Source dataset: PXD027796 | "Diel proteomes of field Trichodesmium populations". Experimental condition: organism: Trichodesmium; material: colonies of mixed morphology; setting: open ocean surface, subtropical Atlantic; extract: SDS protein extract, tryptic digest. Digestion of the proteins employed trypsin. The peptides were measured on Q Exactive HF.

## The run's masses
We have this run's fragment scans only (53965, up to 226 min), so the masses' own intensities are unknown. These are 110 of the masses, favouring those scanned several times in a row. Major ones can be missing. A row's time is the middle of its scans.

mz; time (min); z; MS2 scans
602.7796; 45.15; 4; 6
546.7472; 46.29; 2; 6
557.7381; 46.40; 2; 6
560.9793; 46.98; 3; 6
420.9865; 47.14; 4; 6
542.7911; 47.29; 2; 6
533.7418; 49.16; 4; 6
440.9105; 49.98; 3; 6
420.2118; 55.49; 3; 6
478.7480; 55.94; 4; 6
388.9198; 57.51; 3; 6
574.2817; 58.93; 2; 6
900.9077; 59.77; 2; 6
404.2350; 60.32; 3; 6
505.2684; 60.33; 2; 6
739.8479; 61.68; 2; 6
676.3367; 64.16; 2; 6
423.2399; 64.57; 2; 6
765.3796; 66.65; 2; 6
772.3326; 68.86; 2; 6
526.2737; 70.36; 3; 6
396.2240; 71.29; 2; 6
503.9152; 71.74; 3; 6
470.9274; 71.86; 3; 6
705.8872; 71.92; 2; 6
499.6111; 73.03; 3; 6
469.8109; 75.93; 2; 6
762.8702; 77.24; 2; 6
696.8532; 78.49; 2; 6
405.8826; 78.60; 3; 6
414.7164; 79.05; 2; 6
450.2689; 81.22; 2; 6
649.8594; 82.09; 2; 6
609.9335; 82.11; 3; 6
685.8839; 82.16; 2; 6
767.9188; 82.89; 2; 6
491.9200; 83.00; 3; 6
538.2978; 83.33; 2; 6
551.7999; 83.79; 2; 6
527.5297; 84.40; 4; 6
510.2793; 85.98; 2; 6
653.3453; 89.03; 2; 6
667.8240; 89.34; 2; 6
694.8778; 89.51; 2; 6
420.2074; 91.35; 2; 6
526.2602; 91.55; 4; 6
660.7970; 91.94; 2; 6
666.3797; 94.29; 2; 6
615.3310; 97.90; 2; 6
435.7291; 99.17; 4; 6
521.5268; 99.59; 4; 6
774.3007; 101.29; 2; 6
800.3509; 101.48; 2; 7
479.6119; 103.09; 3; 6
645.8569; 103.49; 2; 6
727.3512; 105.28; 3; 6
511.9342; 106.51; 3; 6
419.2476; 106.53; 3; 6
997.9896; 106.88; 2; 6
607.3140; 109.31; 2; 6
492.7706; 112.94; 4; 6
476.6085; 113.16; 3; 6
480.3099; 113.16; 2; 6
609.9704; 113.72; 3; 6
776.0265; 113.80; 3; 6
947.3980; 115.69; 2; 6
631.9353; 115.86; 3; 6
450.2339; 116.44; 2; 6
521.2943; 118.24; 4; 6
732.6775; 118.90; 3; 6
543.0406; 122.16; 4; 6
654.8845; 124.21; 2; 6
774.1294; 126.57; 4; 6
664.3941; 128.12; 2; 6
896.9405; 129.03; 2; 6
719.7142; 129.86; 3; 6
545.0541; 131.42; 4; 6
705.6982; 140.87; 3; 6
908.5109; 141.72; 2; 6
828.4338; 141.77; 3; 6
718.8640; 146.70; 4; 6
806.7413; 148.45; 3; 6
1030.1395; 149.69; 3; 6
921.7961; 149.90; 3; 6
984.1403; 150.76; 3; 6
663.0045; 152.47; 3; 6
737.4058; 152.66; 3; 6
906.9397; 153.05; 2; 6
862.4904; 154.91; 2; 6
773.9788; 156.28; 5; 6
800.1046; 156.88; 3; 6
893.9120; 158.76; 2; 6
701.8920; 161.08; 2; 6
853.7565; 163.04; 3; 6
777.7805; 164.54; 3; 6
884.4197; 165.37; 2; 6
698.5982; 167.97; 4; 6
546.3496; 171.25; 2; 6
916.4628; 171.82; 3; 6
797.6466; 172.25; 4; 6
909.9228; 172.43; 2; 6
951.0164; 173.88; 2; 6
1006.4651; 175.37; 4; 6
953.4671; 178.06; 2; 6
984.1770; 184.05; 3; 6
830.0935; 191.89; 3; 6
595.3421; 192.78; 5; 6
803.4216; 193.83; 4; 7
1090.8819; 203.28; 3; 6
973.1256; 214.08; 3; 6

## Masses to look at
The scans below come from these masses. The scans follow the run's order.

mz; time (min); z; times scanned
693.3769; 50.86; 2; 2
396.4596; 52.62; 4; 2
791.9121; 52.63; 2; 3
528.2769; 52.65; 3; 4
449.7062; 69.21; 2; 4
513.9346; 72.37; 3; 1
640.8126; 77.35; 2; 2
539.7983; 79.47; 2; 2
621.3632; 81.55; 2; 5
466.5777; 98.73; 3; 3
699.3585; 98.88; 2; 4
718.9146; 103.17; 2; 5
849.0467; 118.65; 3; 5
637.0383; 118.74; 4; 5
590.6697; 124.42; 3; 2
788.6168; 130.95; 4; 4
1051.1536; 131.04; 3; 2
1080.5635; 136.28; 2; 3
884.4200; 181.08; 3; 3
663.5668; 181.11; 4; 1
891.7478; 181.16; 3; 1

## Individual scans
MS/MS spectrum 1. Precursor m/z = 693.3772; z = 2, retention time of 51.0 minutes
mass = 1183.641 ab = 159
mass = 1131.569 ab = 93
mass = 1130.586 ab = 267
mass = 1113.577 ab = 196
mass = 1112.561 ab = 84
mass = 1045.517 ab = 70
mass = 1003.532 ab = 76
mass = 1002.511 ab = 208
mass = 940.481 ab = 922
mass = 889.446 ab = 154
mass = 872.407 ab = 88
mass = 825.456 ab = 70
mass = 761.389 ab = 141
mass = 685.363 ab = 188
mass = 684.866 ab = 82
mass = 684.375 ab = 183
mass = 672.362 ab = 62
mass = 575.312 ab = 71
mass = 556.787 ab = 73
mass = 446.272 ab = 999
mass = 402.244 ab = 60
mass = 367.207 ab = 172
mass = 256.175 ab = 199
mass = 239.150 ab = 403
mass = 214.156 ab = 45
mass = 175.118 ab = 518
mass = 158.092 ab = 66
Peptide call: VRQLQAEDATVR
Confidence in the match: 0.99
Ion assignments: 175.118 [y1 +R]; 446.272 [y4 +ATV]; 761.389 [y7 +AED]; 889.446 [y8 +Q]; 1002.511 [y9 +L]; 1130.586 [y10 +Q]; 256.175 [b2 +VR]; 825.456 [b7]; 940.481 [b8 +D]; 1112.561 [b10 +AT]; 556.787 [b10^2+]; 158.092 [y1-NH3]; 872.407 [y8-NH3]; 239.150 [b2-NH3]; 367.207 [b3-NH3]; 684.375 [p-H2O^2+]; 684.866 [p-NH3^2+]

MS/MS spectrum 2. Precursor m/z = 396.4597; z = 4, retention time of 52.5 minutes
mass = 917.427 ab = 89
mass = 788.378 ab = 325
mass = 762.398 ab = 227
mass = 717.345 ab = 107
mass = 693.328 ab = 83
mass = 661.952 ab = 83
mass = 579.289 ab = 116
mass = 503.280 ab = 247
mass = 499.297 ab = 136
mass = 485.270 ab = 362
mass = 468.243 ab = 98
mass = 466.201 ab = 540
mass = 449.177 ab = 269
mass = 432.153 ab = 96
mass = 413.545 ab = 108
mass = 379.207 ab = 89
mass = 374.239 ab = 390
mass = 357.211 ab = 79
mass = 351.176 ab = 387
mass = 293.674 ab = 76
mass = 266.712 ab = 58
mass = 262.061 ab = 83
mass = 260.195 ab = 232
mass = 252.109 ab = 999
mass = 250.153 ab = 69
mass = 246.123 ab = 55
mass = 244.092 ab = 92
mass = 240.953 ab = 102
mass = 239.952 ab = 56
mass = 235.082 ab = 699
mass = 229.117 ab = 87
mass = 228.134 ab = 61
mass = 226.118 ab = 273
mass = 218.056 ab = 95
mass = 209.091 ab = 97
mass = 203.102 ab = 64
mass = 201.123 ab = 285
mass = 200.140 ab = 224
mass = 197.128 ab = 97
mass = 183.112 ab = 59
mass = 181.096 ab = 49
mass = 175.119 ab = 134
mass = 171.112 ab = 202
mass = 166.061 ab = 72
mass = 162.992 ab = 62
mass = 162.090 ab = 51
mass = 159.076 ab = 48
Peptide call: NHVDINKSATENLK
Confidence in the match: 0.99
Ion assignments: 260.195 [y2 +LK]; 374.239 [y3 +N]; 503.280 [y4 +E]; 762.398 [y7 +SAT]; 252.109 [b2 +NH]; 351.176 [b3 +V]; 466.201 [b4 +D]; 579.289 [b5 +I]; 693.328 [b6 +N]; 357.211 [y3-NH3]; 485.270 [y4-H2O]; 235.082 [b2-NH3]; 449.177 [b4-NH3]; 159.076 [int SA]; 200.140 [int IN-CO]; 201.123 [int DI-CO]; 228.134 [int IN]; 229.117 [int DI]; 244.092 [int EN]

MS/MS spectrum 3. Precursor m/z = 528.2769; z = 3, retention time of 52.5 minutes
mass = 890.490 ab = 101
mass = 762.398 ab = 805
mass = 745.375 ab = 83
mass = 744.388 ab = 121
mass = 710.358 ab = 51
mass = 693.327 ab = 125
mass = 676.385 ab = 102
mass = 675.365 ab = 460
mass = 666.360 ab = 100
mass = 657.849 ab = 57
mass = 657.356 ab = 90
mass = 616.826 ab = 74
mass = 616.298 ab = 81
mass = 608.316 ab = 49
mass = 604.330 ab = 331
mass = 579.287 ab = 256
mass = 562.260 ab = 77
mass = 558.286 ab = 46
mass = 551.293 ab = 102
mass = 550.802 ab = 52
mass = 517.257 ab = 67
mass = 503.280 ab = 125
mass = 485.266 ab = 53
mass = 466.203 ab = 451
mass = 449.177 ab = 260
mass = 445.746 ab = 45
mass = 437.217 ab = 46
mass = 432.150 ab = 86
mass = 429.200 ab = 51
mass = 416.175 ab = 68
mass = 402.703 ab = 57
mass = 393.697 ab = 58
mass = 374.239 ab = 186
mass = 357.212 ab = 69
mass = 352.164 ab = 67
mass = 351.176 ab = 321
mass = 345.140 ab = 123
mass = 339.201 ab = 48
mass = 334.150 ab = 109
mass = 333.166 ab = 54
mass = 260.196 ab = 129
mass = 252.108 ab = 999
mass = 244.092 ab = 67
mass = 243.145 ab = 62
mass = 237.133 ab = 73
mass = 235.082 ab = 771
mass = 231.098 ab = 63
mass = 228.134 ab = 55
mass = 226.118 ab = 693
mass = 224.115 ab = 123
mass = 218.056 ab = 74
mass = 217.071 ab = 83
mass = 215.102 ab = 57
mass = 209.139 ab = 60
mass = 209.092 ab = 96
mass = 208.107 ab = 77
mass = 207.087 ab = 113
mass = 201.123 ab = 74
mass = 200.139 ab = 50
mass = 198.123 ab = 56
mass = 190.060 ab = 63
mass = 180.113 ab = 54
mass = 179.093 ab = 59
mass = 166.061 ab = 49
The same neutral mass as scan 2, in a different charge state and at about the same time. Recurring here: scan 2's b3, b4, b5, b6, y2, y3, y4 and y7.
Peptide call: NHVDINKSATENLK
Confidence in the match: 0.99
Ion assignments: 260.196 [y2 +LK]; 374.239 [y3 +N]; 503.280 [y4 +E]; 604.330 [y5 +T]; 675.365 [y6 +A]; 762.398 [y7 +S]; 890.490 [y8 +K]; 445.746 [y8^2+]; 616.826 [y11^2+ +DIN]; 666.360 [y12^2+ +V]; 252.108 [b2 +NH]; 351.176 [b3 +V]; 466.203 [b4 +D]; 579.287 [b5 +I]; 693.327 [b6 +N]; 357.212 [y3-NH3]; 485.266 [y4-H2O]; 657.356 [y6-H2O]; 744.388 [y7-H2O]; 745.375 [y7-NH3]; 550.802 [y10-NH3^2+]; 608.316 [y11-NH3^2+]; 657.849 [y12-NH3^2+]; 235.082 [b2-NH3]; 333.166 [b3-H2O]; 334.150 [b3-NH3]; 449.177 [b4-NH3]; 562.260 [b5-NH3]; 402.703 [b7-NH3^2+]; 224.115 [a2]; 551.293 [a5]; 200.139 [int IN-CO]; 209.139 [int HV-CO]; 215.102 [int VD]; 228.134 [int IN]; 231.098 [int TE]; 237.133 [int HV]; 243.145 [int NK]; 244.092 [int EN]; 345.140 [int TEN]; 352.164 [int HVD]; 416.175 [int ATEN]

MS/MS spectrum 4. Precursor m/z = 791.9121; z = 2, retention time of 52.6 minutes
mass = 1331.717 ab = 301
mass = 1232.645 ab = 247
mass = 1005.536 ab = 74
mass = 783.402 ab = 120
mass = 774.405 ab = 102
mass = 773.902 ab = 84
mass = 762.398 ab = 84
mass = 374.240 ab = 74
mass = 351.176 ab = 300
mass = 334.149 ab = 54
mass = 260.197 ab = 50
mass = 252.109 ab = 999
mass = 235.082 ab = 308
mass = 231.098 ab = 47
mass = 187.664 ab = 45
The same neutral mass as scan 2, at another charge and at about the same time. Shared peaks include that scan's b2, b3, y2, y3 and y7.
Peptide call: NHVDINKSATENLK
Confidence in the match: 0.90
Ion assignments: 260.197 [y2 +LK]; 374.240 [y3 +N]; 762.398 [y7]; 1232.645 [y11]; 1331.717 [y12 +V]; 252.109 [b2 +NH]; 351.176 [b3 +V]; 235.082 [b2-NH3]; 334.149 [b3-NH3]; 783.402 [p-NH3^2+]; 231.098 [int TE]

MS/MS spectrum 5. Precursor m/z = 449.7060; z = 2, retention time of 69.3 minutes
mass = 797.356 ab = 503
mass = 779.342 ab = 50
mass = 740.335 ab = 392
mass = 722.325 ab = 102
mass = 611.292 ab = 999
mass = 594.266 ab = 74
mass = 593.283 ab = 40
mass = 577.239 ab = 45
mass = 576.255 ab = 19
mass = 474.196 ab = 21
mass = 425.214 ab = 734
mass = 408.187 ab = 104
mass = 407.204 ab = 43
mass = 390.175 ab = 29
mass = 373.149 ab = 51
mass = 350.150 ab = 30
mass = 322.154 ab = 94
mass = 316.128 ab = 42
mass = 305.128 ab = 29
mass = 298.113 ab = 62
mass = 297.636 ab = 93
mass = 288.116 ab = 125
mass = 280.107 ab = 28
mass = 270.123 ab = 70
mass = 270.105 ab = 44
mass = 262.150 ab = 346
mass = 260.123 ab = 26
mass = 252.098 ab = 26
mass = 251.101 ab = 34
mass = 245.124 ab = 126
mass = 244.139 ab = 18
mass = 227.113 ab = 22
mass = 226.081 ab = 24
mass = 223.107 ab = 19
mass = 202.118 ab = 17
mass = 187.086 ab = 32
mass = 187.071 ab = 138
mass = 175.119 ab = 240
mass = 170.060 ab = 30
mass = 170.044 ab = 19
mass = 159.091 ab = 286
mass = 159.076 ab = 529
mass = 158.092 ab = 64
Peptide call: TGEWYSR
Confidence in the match: 0.99
Ion assignments: 175.119 [y1 +R]; 262.150 [y2 +S]; 425.214 [y3 +Y]; 611.292 [y4 +W]; 740.335 [y5 +E]; 797.356 [y6 +G]; 159.076 [b2 +TG]; 288.116 [b3 +E]; 474.196 [b4 +W]; 158.092 [y1-NH3]; 244.139 [y2-H2O]; 245.124 [y2-NH3]; 407.204 [y3-H2O]; 408.187 [y3-NH3]; 593.283 [y4-H2O]; 594.266 [y4-NH3]; 297.636 [y4-NH3^2+]; 722.325 [y5-H2O]; 779.342 [y6-H2O]; 390.175 [y6-H2O^2+]; 270.105 [b3-H2O]; 260.123 [a3]; 187.071 [int GE]; 223.107 [int YS-CO]; 251.101 [int YS]; 316.128 [int EW]; 322.154 [int WY-CO]; 350.150 [int WY]; 373.149 [int GEW]; 159.091 [imm(W)]

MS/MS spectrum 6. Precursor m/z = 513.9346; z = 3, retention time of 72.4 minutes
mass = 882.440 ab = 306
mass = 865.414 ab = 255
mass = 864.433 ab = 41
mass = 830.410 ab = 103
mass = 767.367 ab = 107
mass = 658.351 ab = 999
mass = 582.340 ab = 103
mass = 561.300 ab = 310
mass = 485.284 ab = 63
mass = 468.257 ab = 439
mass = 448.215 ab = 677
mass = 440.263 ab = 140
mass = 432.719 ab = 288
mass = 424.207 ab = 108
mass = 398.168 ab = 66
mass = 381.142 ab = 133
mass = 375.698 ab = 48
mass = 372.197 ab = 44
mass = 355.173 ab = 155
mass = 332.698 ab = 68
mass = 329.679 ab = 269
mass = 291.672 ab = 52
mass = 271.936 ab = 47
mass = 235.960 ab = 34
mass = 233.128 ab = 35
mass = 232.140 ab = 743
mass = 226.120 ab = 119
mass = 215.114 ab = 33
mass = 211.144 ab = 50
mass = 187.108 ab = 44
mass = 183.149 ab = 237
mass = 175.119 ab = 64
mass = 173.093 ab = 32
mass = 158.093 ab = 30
Peptide call: QSRLPQGDPITDGR
Confidence in the match: 0.99
Ion assignments: 175.119 [y1 +R]; 232.140 [y2 +G]; 448.215 [y4 +TD]; 561.300 [y5 +I]; 658.351 [y6 +P]; 329.679 [y6^2+]; 830.410 [y8 +GD]; 372.197 [b3 +QSR]; 485.284 [b4 +L]; 582.340 [b5 +P]; 291.672 [b5^2+]; 882.440 [b8 +QGD]; 158.093 [y1-NH3]; 215.114 [y2-NH3]; 355.173 [b3-NH3]; 468.257 [b4-NH3]; 375.698 [b7-NH3^2+]; 864.433 [b8-H2O]; 865.414 [b8-NH3]; 432.719 [b8-H2O^2+]; 183.149 [int LP-CO]; 211.144 [int LP]; 226.120 [int PQ]; 398.168 [int PQGD]

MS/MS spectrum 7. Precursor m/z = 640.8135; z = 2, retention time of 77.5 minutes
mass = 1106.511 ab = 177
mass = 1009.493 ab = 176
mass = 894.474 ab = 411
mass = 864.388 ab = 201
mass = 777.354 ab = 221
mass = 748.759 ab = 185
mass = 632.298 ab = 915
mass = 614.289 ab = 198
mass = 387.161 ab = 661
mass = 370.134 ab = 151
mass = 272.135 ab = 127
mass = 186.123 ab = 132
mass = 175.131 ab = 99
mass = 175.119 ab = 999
Peptide call: RDDLNYSLER
Confidence in the match: 0.99
Ion assignments: 175.119 [y1 +R]; 894.474 [y7]; 1009.493 [y8 +D]; 272.135 [b2 +RD]; 387.161 [b3 +D]; 614.289 [b5 +LN]; 777.354 [b6 +Y]; 864.388 [b7 +S]; 1106.511 [b9 +LE]; 370.134 [b3-NH3]; 632.298 [p-NH3^2+]

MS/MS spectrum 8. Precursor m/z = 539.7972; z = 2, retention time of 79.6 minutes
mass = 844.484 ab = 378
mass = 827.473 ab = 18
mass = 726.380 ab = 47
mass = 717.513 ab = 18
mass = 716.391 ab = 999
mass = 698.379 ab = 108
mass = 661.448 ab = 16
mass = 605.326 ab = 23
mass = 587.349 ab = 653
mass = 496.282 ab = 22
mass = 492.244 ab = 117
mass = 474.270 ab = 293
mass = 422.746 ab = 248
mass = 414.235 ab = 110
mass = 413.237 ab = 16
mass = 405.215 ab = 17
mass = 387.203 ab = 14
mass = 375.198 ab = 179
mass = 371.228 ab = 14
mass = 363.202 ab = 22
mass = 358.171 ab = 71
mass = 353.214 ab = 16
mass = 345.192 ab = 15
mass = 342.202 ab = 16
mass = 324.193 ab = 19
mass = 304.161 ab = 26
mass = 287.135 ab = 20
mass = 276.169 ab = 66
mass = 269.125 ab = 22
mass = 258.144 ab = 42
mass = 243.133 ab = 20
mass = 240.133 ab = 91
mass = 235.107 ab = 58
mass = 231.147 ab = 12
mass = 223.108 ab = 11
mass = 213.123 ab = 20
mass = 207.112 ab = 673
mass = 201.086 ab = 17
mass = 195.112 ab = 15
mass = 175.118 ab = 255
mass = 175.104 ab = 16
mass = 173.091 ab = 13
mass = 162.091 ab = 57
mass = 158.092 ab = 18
Peptide call: SFKELVAER
Confidence in the match: 0.99
Ion assignments: 175.118 [y1 +R]; 304.161 [y2 +E]; 375.198 [y3 +A]; 474.270 [y4 +V]; 587.349 [y5 +L]; 716.391 [y6 +E]; 844.484 [y7 +K]; 422.746 [y7^2+]; 496.282 [y8^2+ +F]; 235.107 [b2 +SF]; 363.202 [b3 +K]; 492.244 [b4 +E]; 605.326 [b5 +L]; 158.092 [y1-NH3]; 287.135 [y2-NH3]; 358.171 [y3-NH3]; 698.379 [y6-H2O]; 414.235 [y7-NH3^2+]; 345.192 [b3-H2O]; 207.112 [a2]; 173.091 [int AE-CO]; 201.086 [int AE]; 240.133 [int KE-H2O]; 243.133 [int EL]; 258.144 [int KE]; 276.169 [int FK]; 324.193 [int ELV-H2O]; 342.202 [int ELV]; 371.228 [int KEL]; 387.203 [int FKE-H2O]; 405.215 [int FKE]; 413.237 [int ELVA]

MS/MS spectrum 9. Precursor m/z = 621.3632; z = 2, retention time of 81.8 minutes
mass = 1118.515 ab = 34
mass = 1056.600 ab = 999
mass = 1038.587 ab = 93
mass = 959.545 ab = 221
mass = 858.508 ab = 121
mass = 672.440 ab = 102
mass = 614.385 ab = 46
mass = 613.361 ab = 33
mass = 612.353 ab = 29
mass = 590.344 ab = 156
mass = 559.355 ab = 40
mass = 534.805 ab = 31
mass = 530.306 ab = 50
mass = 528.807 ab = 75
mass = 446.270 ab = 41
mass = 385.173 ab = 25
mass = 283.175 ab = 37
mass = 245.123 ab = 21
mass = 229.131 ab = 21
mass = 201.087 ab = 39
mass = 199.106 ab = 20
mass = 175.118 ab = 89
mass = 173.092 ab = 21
Peptide call: unidentified

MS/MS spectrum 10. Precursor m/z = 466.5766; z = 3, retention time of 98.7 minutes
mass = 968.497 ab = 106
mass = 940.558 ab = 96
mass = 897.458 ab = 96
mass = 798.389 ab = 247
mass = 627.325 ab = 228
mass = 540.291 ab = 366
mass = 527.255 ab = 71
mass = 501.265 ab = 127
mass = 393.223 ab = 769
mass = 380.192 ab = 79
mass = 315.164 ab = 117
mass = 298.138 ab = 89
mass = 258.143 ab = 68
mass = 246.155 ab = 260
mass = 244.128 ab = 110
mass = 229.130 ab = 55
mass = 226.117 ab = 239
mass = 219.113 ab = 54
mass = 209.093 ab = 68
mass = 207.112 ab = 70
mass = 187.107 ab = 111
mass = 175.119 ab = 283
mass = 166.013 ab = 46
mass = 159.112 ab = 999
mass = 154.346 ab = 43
Peptide call: SVDKAVGNSFFAR
Confidence in the match: 0.99
Ion assignments: 175.119 [y1 +R]; 246.155 [y2 +A]; 393.223 [y3 +F]; 540.291 [y4 +F]; 627.325 [y5 +S]; 798.389 [y7 +GN]; 897.458 [y8 +V]; 968.497 [y9 +A]; 187.107 [b2 +SV]; 501.265 [b5 +DKA]; 229.130 [y2-NH3]; 159.112 [a2]; 219.113 [int FA]; 244.128 [int DK]; 315.164 [int DKA]

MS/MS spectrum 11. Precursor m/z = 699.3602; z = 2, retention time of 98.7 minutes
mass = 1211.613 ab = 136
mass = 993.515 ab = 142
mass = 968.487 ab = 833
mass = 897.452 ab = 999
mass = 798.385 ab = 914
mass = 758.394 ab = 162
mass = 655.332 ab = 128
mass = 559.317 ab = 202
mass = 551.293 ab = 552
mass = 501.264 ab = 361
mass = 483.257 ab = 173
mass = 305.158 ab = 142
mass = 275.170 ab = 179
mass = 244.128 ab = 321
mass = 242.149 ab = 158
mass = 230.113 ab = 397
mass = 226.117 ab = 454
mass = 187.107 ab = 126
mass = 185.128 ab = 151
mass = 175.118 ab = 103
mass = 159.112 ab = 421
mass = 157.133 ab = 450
The same neutral mass as scan 10, in a different charge state and at about the same time. Recurring here: scan 10's b2, b5, y1, y7, y8 and y9.
Peptide call: SVDKAVGNSFFAR
Confidence in the match: 0.90
Ion assignments: 175.118 [y1 +R]; 798.385 [y7]; 897.452 [y8 +V]; 968.487 [y9 +A]; 1211.613 [y11 +DK]; 187.107 [b2 +SV]; 501.264 [b5 +DKA]; 483.257 [b5-H2O]; 159.112 [a2]; 244.128 [int DK]

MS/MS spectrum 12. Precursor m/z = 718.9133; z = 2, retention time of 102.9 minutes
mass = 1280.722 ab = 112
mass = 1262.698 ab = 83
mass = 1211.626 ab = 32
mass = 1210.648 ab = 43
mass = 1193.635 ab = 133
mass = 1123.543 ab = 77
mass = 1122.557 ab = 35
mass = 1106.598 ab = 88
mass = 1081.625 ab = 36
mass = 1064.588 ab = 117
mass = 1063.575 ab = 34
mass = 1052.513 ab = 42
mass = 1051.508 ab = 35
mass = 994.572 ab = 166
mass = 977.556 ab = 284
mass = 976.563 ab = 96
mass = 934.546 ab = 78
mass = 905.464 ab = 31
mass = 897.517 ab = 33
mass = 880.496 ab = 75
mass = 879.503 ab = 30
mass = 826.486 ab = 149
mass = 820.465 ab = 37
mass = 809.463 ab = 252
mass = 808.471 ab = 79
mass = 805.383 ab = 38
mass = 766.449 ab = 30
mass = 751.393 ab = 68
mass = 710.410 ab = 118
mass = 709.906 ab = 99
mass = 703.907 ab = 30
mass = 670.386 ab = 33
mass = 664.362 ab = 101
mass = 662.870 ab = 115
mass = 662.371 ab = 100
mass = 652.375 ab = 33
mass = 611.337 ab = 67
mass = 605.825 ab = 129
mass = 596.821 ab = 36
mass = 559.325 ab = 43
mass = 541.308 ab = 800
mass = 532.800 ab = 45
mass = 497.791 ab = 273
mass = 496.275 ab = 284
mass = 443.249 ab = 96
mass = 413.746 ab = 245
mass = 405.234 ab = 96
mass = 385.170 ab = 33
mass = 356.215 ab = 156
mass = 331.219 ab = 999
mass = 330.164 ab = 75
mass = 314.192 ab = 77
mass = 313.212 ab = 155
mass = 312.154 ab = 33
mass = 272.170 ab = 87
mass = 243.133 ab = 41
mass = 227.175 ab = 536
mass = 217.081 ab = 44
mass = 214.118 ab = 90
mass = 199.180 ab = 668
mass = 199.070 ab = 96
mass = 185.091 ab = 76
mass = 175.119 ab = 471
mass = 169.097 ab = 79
Peptide call: LLESPAPGIIDRR
Confidence in the match: 0.99
Ion assignments: 175.119 [y1 +R]; 331.219 [y2 +R]; 559.325 [y4 +ID]; 826.486 [y7 +PGI]; 413.746 [y7^2+]; 897.517 [y8 +A]; 994.572 [y9 +P]; 497.791 [y9^2+]; 541.308 [y10^2+ +S]; 1210.648 [y11 +E]; 605.825 [y11^2+]; 662.371 [y12^2+ +L]; 227.175 [b2 +LL]; 356.215 [b3 +E]; 443.249 [b4 +S]; 611.337 [b6 +PA]; 1106.598 [b11]; 1262.698 [b12 +R]; 314.192 [y2-NH3]; 808.471 [y7-H2O]; 809.463 [y7-NH3]; 405.234 [y7-NH3^2+]; 879.503 [y8-H2O]; 880.496 [y8-NH3]; 976.563 [y9-H2O]; 977.556 [y9-NH3]; 1064.588 [y10-NH3]; 532.800 [y10-NH3^2+]; 1193.635 [y11-NH3]; 596.821 [y11-H2O^2+]; 199.180 [a2]; 709.906 [p-H2O^2+]; 169.097 [int PA]; 185.091 [int SP]; 199.070 [int ES-H2O]; 217.081 [int ES]; 243.133 [int LE]; 312.154 [int LES-H2O]; 330.164 [int LES]; 385.170 [int ESPA]; 496.275 [int PGIID]; 652.375 [int PGIIDR]; 662.870 [y12^2+ 13C]; 710.410 [p-H2O^2+ 13C]

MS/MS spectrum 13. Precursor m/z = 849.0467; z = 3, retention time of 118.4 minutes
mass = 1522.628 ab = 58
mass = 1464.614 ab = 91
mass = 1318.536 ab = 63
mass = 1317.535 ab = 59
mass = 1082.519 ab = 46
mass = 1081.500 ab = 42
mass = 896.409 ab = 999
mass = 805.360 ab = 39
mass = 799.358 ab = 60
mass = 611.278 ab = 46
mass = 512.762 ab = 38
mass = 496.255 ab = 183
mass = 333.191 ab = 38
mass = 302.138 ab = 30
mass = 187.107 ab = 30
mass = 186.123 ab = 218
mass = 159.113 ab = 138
Peptide call: SVDM[+15.9949]DFRYDTAFGKPSTDAYSR
Confidence in the match: 0.90
Ion assignments: 496.255 [y4]; 611.278 [y5 +D]; 799.358 [y7 +ST]; 896.409 [y8 +P]; 512.762 [y9^2+ +K]; 187.107 [b2 +SV]; 302.138 [b3 +D]; 1317.535 [b11]; 1464.614 [b12 +F]; 159.113 [a2]; 186.123 [int GK]; 333.191 [int FGK]; 1318.536 [b11 13C]

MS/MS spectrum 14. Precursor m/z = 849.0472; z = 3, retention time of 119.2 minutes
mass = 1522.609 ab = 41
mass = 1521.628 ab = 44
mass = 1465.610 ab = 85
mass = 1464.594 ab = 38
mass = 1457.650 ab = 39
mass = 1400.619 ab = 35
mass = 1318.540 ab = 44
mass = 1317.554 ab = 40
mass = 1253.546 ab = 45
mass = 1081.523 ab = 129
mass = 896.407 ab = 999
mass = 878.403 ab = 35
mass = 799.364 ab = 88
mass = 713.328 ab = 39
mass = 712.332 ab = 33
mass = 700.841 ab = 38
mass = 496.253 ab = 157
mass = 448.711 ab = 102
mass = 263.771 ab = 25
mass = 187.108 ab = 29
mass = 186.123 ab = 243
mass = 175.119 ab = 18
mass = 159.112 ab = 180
The same precursor as scan 13. Shared peaks include scan 13's b2, b11, b12, y4, y7 and y8.
Peptide call: SVDM[+15.9949]DFRYDTAFGKPSTDAYSR
Confidence in the match: 0.90
Ion assignments: 175.119 [y1 +R]; 496.253 [y4 +AYS]; 712.332 [y6 +TD]; 799.364 [y7 +S]; 896.407 [y8 +P]; 448.711 [y8^2+]; 1081.523 [y10 +GK]; 700.841 [y13^2+ +TAF]; 187.108 [b2 +SV]; 1317.554 [b11]; 1464.594 [b12 +F]; 1521.628 [b13 +G]; 878.403 [y8-H2O]; 1253.546 [b11-CH4SO]; 1400.619 [b12-CH4SO]; 159.112 [a2]; 186.123 [int GK]

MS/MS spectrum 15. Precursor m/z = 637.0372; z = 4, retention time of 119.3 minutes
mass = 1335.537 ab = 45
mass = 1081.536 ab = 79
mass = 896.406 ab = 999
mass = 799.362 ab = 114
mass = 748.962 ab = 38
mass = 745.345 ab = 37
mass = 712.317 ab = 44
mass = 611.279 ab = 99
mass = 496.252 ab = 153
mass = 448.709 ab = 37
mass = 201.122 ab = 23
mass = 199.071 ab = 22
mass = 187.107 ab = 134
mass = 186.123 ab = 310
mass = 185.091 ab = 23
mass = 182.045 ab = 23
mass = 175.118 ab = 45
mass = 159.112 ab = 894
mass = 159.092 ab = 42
The same neutral mass as scan 14, at another charge and at about the same time. Recurring here: that scan's b2, y1, y4, y6, y7, y8, y8^2+ and y10.
Peptide call: SVDM[+15.9949]DFRYDTAFGKPSTDAYSR
Confidence in the match: 0.90
Ion assignments: 175.118 [y1 +R]; 496.252 [y4 +AYS]; 611.279 [y5 +D]; 712.317 [y6 +T]; 799.362 [y7 +S]; 896.406 [y8 +P]; 448.709 [y8^2+]; 1081.536 [y10 +GK]; 187.107 [b2 +SV]; 159.112 [a2]; 185.091 [int PS]; 186.123 [int GK]

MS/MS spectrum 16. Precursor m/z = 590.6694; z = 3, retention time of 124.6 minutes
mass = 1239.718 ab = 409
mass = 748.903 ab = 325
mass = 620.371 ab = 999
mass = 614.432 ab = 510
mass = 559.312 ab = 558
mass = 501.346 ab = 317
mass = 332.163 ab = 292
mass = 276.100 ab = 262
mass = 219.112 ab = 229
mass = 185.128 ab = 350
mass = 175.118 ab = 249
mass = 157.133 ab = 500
Peptide call: ALM[+15.9949]AGAPSVENVLVVKR
Confidence in the match: 0.90
Ion assignments: 175.118 [y1 +R]; 501.346 [y4 +VVK]; 614.432 [y5 +L]; 620.371 [y11^2+]; 185.128 [b2 +AL]; 332.163 [b3 +M[+15.9949]]; 157.133 [a2]; 276.100 [int M[+15.9949]AG]

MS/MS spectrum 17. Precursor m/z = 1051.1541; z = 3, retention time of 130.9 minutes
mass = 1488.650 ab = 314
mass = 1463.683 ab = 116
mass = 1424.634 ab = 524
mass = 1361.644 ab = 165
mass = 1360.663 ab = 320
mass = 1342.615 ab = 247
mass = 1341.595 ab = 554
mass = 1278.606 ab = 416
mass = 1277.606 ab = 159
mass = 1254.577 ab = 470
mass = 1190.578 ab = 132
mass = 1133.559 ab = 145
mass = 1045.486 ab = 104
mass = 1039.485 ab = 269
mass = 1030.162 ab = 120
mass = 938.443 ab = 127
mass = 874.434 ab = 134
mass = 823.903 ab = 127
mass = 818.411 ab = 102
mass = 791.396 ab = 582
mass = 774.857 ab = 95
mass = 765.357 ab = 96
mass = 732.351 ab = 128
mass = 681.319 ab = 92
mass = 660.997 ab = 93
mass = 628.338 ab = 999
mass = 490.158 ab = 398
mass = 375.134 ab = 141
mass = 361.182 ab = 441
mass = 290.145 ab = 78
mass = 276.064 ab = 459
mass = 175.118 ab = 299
Peptide call: C[+57.0215]DVDIRKDLYANTVM[+15.9949]SGGTTM[+15.9949]YPGIADR
Confidence in the match: 0.99
Ion assignments: 175.118 [y1 +R]; 290.145 [y2 +D]; 361.182 [y3 +A]; 628.338 [y6 +PGI]; 791.396 [y7 +Y]; 938.443 [y8 +M[+15.9949]]; 1039.485 [y9 +T]; 1254.577 [y12 +GGT]; 1341.595 [y13 +S]; 1488.650 [y14 +M[+15.9949]]; 276.064 [b2 +C[+57.0215]D]; 375.134 [b3 +V]; 490.158 [b4 +D]; 1278.606 [b10]; 1463.683 [b12 +AN]; 732.351 [b12^2+]; 874.434 [y8-CH4SO]; 1133.559 [y11-CH4SO]; 1190.578 [y12-CH4SO]; 1277.606 [y13-CH4SO]; 1424.634 [y14-CH4SO]; 823.903 [b14-NH3^2+]; 1045.486 [p-NH3^3+]

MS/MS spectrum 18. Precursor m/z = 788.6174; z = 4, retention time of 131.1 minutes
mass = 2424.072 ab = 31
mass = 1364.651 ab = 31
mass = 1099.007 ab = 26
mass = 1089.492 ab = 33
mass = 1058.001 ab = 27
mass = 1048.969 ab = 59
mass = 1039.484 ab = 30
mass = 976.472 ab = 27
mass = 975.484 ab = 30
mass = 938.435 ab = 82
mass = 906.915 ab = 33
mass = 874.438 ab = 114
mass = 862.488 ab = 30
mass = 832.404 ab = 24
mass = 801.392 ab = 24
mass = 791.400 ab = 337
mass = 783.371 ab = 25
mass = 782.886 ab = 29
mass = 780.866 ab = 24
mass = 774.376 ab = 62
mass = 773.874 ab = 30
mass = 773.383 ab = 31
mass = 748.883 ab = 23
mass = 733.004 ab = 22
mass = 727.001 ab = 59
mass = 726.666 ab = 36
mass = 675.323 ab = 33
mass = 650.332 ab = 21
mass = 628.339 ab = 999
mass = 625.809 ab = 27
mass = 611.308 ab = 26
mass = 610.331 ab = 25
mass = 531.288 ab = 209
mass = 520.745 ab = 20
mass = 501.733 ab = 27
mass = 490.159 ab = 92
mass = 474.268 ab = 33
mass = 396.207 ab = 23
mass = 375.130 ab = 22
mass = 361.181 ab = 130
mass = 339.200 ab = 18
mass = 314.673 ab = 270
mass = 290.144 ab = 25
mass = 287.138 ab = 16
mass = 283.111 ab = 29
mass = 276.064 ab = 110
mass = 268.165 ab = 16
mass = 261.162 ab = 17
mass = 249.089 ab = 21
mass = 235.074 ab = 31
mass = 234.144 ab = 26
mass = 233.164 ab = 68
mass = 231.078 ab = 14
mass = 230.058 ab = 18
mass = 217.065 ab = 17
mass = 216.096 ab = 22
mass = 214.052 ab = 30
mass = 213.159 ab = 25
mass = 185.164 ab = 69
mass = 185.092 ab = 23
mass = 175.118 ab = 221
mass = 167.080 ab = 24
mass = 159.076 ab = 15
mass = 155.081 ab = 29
Same neutral mass as scan 17, in a different charge state and at about the same time. The peaks in common include that scan's b4, y1, y2, y3, y6, y7, y8 and y9.
Peptide call: C[+57.0215]DVDIRKDLYANTVM[+15.9949]SGGTTM[+15.9949]YPGIADR
Confidence in the match: 0.99
Ion assignments: 175.118 [y1 +R]; 290.144 [y2 +D]; 361.181 [y3 +A]; 474.268 [y4 +I]; 531.288 [y5 +G]; 628.339 [y6 +P]; 314.673 [y6^2+]; 791.400 [y7 +Y]; 396.207 [y7^2+]; 938.435 [y8 +M[+15.9949]]; 1039.484 [y9 +T]; 276.064 [b2 +C[+57.0215]D]; 375.130 [b3 +V]; 490.159 [b4 +D]; 501.733 [b8^2+]; 675.323 [b11^2+ +LYA]; 832.404 [b14^2+ +NTV]; 610.331 [y6-H2O]; 611.308 [y6-NH3]; 773.383 [y7-H2O]; 774.376 [y7-NH3]; 874.438 [y8-CH4SO]; 975.484 [y9-CH4SO]; 773.874 [b13-H2O^2+]; 1099.007 [b20-NH3^2+]; 155.081 [int PG]; 159.076 [int GT]; 216.096 [int NT]; 217.065 [int M[+15.9949]S-H2O]; 231.078 [int TM[+15.9949]-H2O]; 235.074 [int M[+15.9949]S]; 249.089 [int TM[+15.9949]]; 268.165 [int PGI]; 339.200 [int PGIA]

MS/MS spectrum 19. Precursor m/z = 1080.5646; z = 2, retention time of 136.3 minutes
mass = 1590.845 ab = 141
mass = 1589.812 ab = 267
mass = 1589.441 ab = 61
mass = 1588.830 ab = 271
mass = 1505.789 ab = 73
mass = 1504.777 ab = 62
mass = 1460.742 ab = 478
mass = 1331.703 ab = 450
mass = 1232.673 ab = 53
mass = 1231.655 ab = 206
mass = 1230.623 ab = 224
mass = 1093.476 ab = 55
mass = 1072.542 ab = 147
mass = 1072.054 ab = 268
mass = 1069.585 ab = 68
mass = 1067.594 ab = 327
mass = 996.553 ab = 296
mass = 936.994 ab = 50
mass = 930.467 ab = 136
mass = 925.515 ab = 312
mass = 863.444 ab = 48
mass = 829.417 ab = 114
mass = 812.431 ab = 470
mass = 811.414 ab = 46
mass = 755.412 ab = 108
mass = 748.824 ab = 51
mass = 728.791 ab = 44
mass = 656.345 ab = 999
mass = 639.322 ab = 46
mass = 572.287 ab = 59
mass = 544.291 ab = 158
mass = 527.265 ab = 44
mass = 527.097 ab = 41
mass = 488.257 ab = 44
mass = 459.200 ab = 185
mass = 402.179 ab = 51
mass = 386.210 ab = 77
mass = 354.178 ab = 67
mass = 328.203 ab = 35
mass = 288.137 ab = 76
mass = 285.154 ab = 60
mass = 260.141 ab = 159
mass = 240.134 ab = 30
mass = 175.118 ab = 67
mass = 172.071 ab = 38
Peptide call: C[+71.0371]LNGLKETYAALGVPAGNAAR
Confidence in the match: 0.75
Ion assignments: 175.118 [y1 +R]; 488.257 [y5]; 656.345 [y7 +PA]; 755.412 [y8 +V]; 812.431 [y9 +G]; 925.515 [y10 +L]; 996.553 [y11 +A]; 1067.594 [y12 +A]; 1331.703 [y14 +TY]; 1460.742 [y15 +E]; 1588.830 [y16 +K]; 936.994 [y19^2+ +NGL]; 288.137 [b2 +C[+71.0371]L]; 402.179 [b3 +N]; 459.200 [b4 +G]; 572.287 [b5 +L]; 829.417 [b7 +KE]; 930.467 [b8 +T]; 1504.777 [b14]; 639.322 [y7-NH3]; 811.414 [b7-H2O]; 260.141 [a2]; 544.291 [a5]; 1072.054 [p-NH3^2+]; 172.071 [int NG]; 285.154 [int LNG]; 1505.789 [b14 13C]

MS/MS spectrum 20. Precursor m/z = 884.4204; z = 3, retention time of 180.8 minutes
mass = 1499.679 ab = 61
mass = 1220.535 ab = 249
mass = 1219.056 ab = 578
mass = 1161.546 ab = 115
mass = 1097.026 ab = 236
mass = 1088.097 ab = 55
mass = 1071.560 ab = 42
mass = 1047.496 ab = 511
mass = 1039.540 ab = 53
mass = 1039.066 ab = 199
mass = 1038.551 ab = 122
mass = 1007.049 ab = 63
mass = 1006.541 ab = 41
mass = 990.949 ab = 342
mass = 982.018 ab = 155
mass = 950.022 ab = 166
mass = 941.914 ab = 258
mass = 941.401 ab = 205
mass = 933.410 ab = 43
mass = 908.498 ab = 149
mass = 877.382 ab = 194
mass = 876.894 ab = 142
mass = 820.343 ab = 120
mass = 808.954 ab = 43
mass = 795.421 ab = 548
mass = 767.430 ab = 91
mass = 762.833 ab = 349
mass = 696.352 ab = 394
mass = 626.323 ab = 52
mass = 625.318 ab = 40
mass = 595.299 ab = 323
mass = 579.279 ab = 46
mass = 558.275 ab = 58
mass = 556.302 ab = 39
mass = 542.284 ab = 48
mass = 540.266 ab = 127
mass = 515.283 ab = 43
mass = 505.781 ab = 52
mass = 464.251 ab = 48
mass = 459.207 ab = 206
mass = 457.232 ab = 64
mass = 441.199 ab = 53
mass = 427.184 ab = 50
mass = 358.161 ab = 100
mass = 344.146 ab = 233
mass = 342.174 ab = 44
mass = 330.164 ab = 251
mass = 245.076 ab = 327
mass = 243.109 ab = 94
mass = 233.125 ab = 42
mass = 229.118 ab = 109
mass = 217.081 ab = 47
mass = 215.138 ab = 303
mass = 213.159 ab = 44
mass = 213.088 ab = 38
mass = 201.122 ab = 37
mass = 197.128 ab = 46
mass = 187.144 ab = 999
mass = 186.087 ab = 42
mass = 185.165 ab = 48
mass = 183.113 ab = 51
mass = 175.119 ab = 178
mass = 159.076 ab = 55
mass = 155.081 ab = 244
Peptide call: TIDEVLVEIDAC[+57.0215]RSENPDC[+57.0215]FIR
Confidence in the match: 0.99
Ion assignments: 175.119 [y1 +R]; 595.299 [y4 +C[+57.0215]FI]; 762.833 [y12^2+]; 820.343 [y13^2+ +D]; 876.894 [y14^2+ +I]; 941.401 [y15^2+ +E]; 990.949 [y16^2+ +V]; 1047.496 [y17^2+ +L]; 1097.026 [y18^2+ +V]; 1161.546 [y19^2+ +E]; 1219.056 [y20^2+ +D]; 215.138 [b2 +TI]; 330.164 [b3 +D]; 459.207 [b4 +E]; 558.275 [b5 +V]; 197.128 [b2-H2O]; 441.199 [b4-H2O]; 540.266 [b5-H2O]; 187.144 [a2]; 185.165 [int VL-CO]; 201.122 [int ID-CO]; 213.088 [int PD]; 213.159 [int VL]; 217.081 [int SE]; 229.118 [int ID]; 245.076 [int DE]; 344.146 [int DEV]; 358.161 [int IDE]; 457.232 [int IDEV]

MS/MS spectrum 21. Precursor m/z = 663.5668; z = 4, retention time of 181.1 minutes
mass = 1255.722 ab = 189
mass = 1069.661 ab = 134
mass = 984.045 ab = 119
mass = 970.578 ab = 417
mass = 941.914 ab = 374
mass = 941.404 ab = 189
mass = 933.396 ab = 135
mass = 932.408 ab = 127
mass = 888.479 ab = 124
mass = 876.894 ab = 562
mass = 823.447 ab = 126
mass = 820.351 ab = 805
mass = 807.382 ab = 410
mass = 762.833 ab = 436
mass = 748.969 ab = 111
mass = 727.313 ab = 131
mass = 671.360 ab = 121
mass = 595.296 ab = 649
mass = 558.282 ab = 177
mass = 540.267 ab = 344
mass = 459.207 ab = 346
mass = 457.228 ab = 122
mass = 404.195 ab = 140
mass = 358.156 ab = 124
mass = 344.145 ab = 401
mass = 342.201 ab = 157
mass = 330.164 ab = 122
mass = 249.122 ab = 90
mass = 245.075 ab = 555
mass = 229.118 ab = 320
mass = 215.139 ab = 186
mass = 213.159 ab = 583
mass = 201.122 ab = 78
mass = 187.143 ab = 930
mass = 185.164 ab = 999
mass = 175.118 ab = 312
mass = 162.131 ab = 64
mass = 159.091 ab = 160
The same neutral mass as scan 20, in a different charge state and at about the same time. Recurring here: scan 20's b4, b5, y1, y4, y12^2+, y13^2+, y14^2+ and y15^2+.
Peptide call: TIDEVLVEIDAC[+57.0215]RSENPDC[+57.0215]FIR
Confidence in the match: 0.99
Ion assignments: 175.118 [y1 +R]; 595.296 [y4 +C[+57.0215]FI]; 807.382 [y6 +PD]; 404.195 [y6^2+]; 727.313 [y11^2+]; 762.833 [y12^2+ +A]; 820.351 [y13^2+ +D]; 876.894 [y14^2+ +I]; 941.404 [y15^2+ +E]; 215.139 [b2 +TI]; 330.164 [b3 +D]; 459.207 [b4 +E]; 558.282 [b5 +V]; 671.360 [b6 +L]; 932.408 [y15-H2O^2+]; 540.267 [b5-H2O]; 187.143 [a2]; 185.164 [int VL-CO]; 201.122 [int ID-CO]; 213.159 [int VL]; 229.118 [int ID]; 245.075 [int DE]; 342.201 [int EVL]; 344.145 [int DEV]; 457.228 [int IDEV]

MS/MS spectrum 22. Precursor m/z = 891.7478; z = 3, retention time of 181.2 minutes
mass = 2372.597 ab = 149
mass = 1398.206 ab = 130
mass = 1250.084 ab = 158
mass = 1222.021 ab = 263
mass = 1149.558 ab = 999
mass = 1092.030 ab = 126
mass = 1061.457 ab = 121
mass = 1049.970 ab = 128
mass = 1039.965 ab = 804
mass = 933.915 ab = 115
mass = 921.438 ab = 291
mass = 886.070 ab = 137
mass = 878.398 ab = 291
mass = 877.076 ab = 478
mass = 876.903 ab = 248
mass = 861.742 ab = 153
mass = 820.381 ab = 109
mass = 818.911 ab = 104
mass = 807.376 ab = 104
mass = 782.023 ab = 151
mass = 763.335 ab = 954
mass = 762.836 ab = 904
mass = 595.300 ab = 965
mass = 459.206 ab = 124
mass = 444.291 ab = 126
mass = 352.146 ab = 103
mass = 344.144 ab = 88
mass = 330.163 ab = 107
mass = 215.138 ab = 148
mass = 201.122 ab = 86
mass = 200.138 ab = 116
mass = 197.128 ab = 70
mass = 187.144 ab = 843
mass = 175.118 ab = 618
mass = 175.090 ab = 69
Peptide call: TIDEVLVEIDAC[+57.0215]RSENPDC[+57.0215]FIR and a sodium ion in place of a proton (+21.982 Da), position not fixed by the fragments
Confidence in the match: 0.40
Ion assignments: 175.118 [y1 +R]; 595.300 [y4 +C[+57.0215]FI]; 807.376 [y6 +PD]; 762.836 [y12^2+]; 782.023 [y19^3+]; 215.138 [b2 +TI]; 330.163 [b3 +D]; 459.206 [b4 +E]; 1149.558 [b10]; 876.903 [b15^2+]; 933.915 [b16^2+ +N]; 1039.965 [b18^2+ +PD]; 1049.970 [y17-NH3^2+]; 197.128 [b2-H2O]; 187.144 [a2]; 886.070 [p-NH3^3+]; 344.144 [int DEV]; 763.335 [y12^2+ 13C]

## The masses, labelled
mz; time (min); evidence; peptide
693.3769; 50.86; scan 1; VRQLQAEDATVR
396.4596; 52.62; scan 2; NHVDINKSATENLK
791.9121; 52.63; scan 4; NHVDINKSATENLK
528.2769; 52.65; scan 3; NHVDINKSATENLK
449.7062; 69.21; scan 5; TGEWYSR
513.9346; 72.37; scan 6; QSRLPQGDPITDGR
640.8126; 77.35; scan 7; RDDLNYSLER
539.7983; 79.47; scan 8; SFKELVAER
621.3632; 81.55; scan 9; unknown
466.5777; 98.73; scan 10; SVDKAVGNSFFAR
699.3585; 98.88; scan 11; SVDKAVGNSFFAR
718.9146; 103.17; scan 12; LLESPAPGIIDRR
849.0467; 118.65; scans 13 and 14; SVDM[+15.9949]DFRYDTAFGKPSTDAYSR
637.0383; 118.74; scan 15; SVDM[+15.9949]DFRYDTAFGKPSTDAYSR
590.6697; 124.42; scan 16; ALM[+15.9949]AGAPSVENVLVVKR
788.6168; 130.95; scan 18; C[+57.0215]DVDIRKDLYANTVM[+15.9949]SGGTTM[+15.9949]YPGIADR
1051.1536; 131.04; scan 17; C[+57.0215]DVDIRKDLYANTVM[+15.9949]SGGTTM[+15.9949]YPGIADR
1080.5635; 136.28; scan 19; C[+71.0371]LNGLKETYAALGVPAGNAAR (uncertain)
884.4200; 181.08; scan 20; TIDEVLVEIDAC[+57.0215]RSENPDC[+57.0215]FIR
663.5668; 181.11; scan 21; TIDEVLVEIDAC[+57.0215]RSENPDC[+57.0215]FIR
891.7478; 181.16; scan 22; TIDEVLVEIDAC[+57.0215]RSENPDC[+57.0215]FIR with a sodium ion in place of a proton (+21.982 Da) (unlocalised) (only a guess)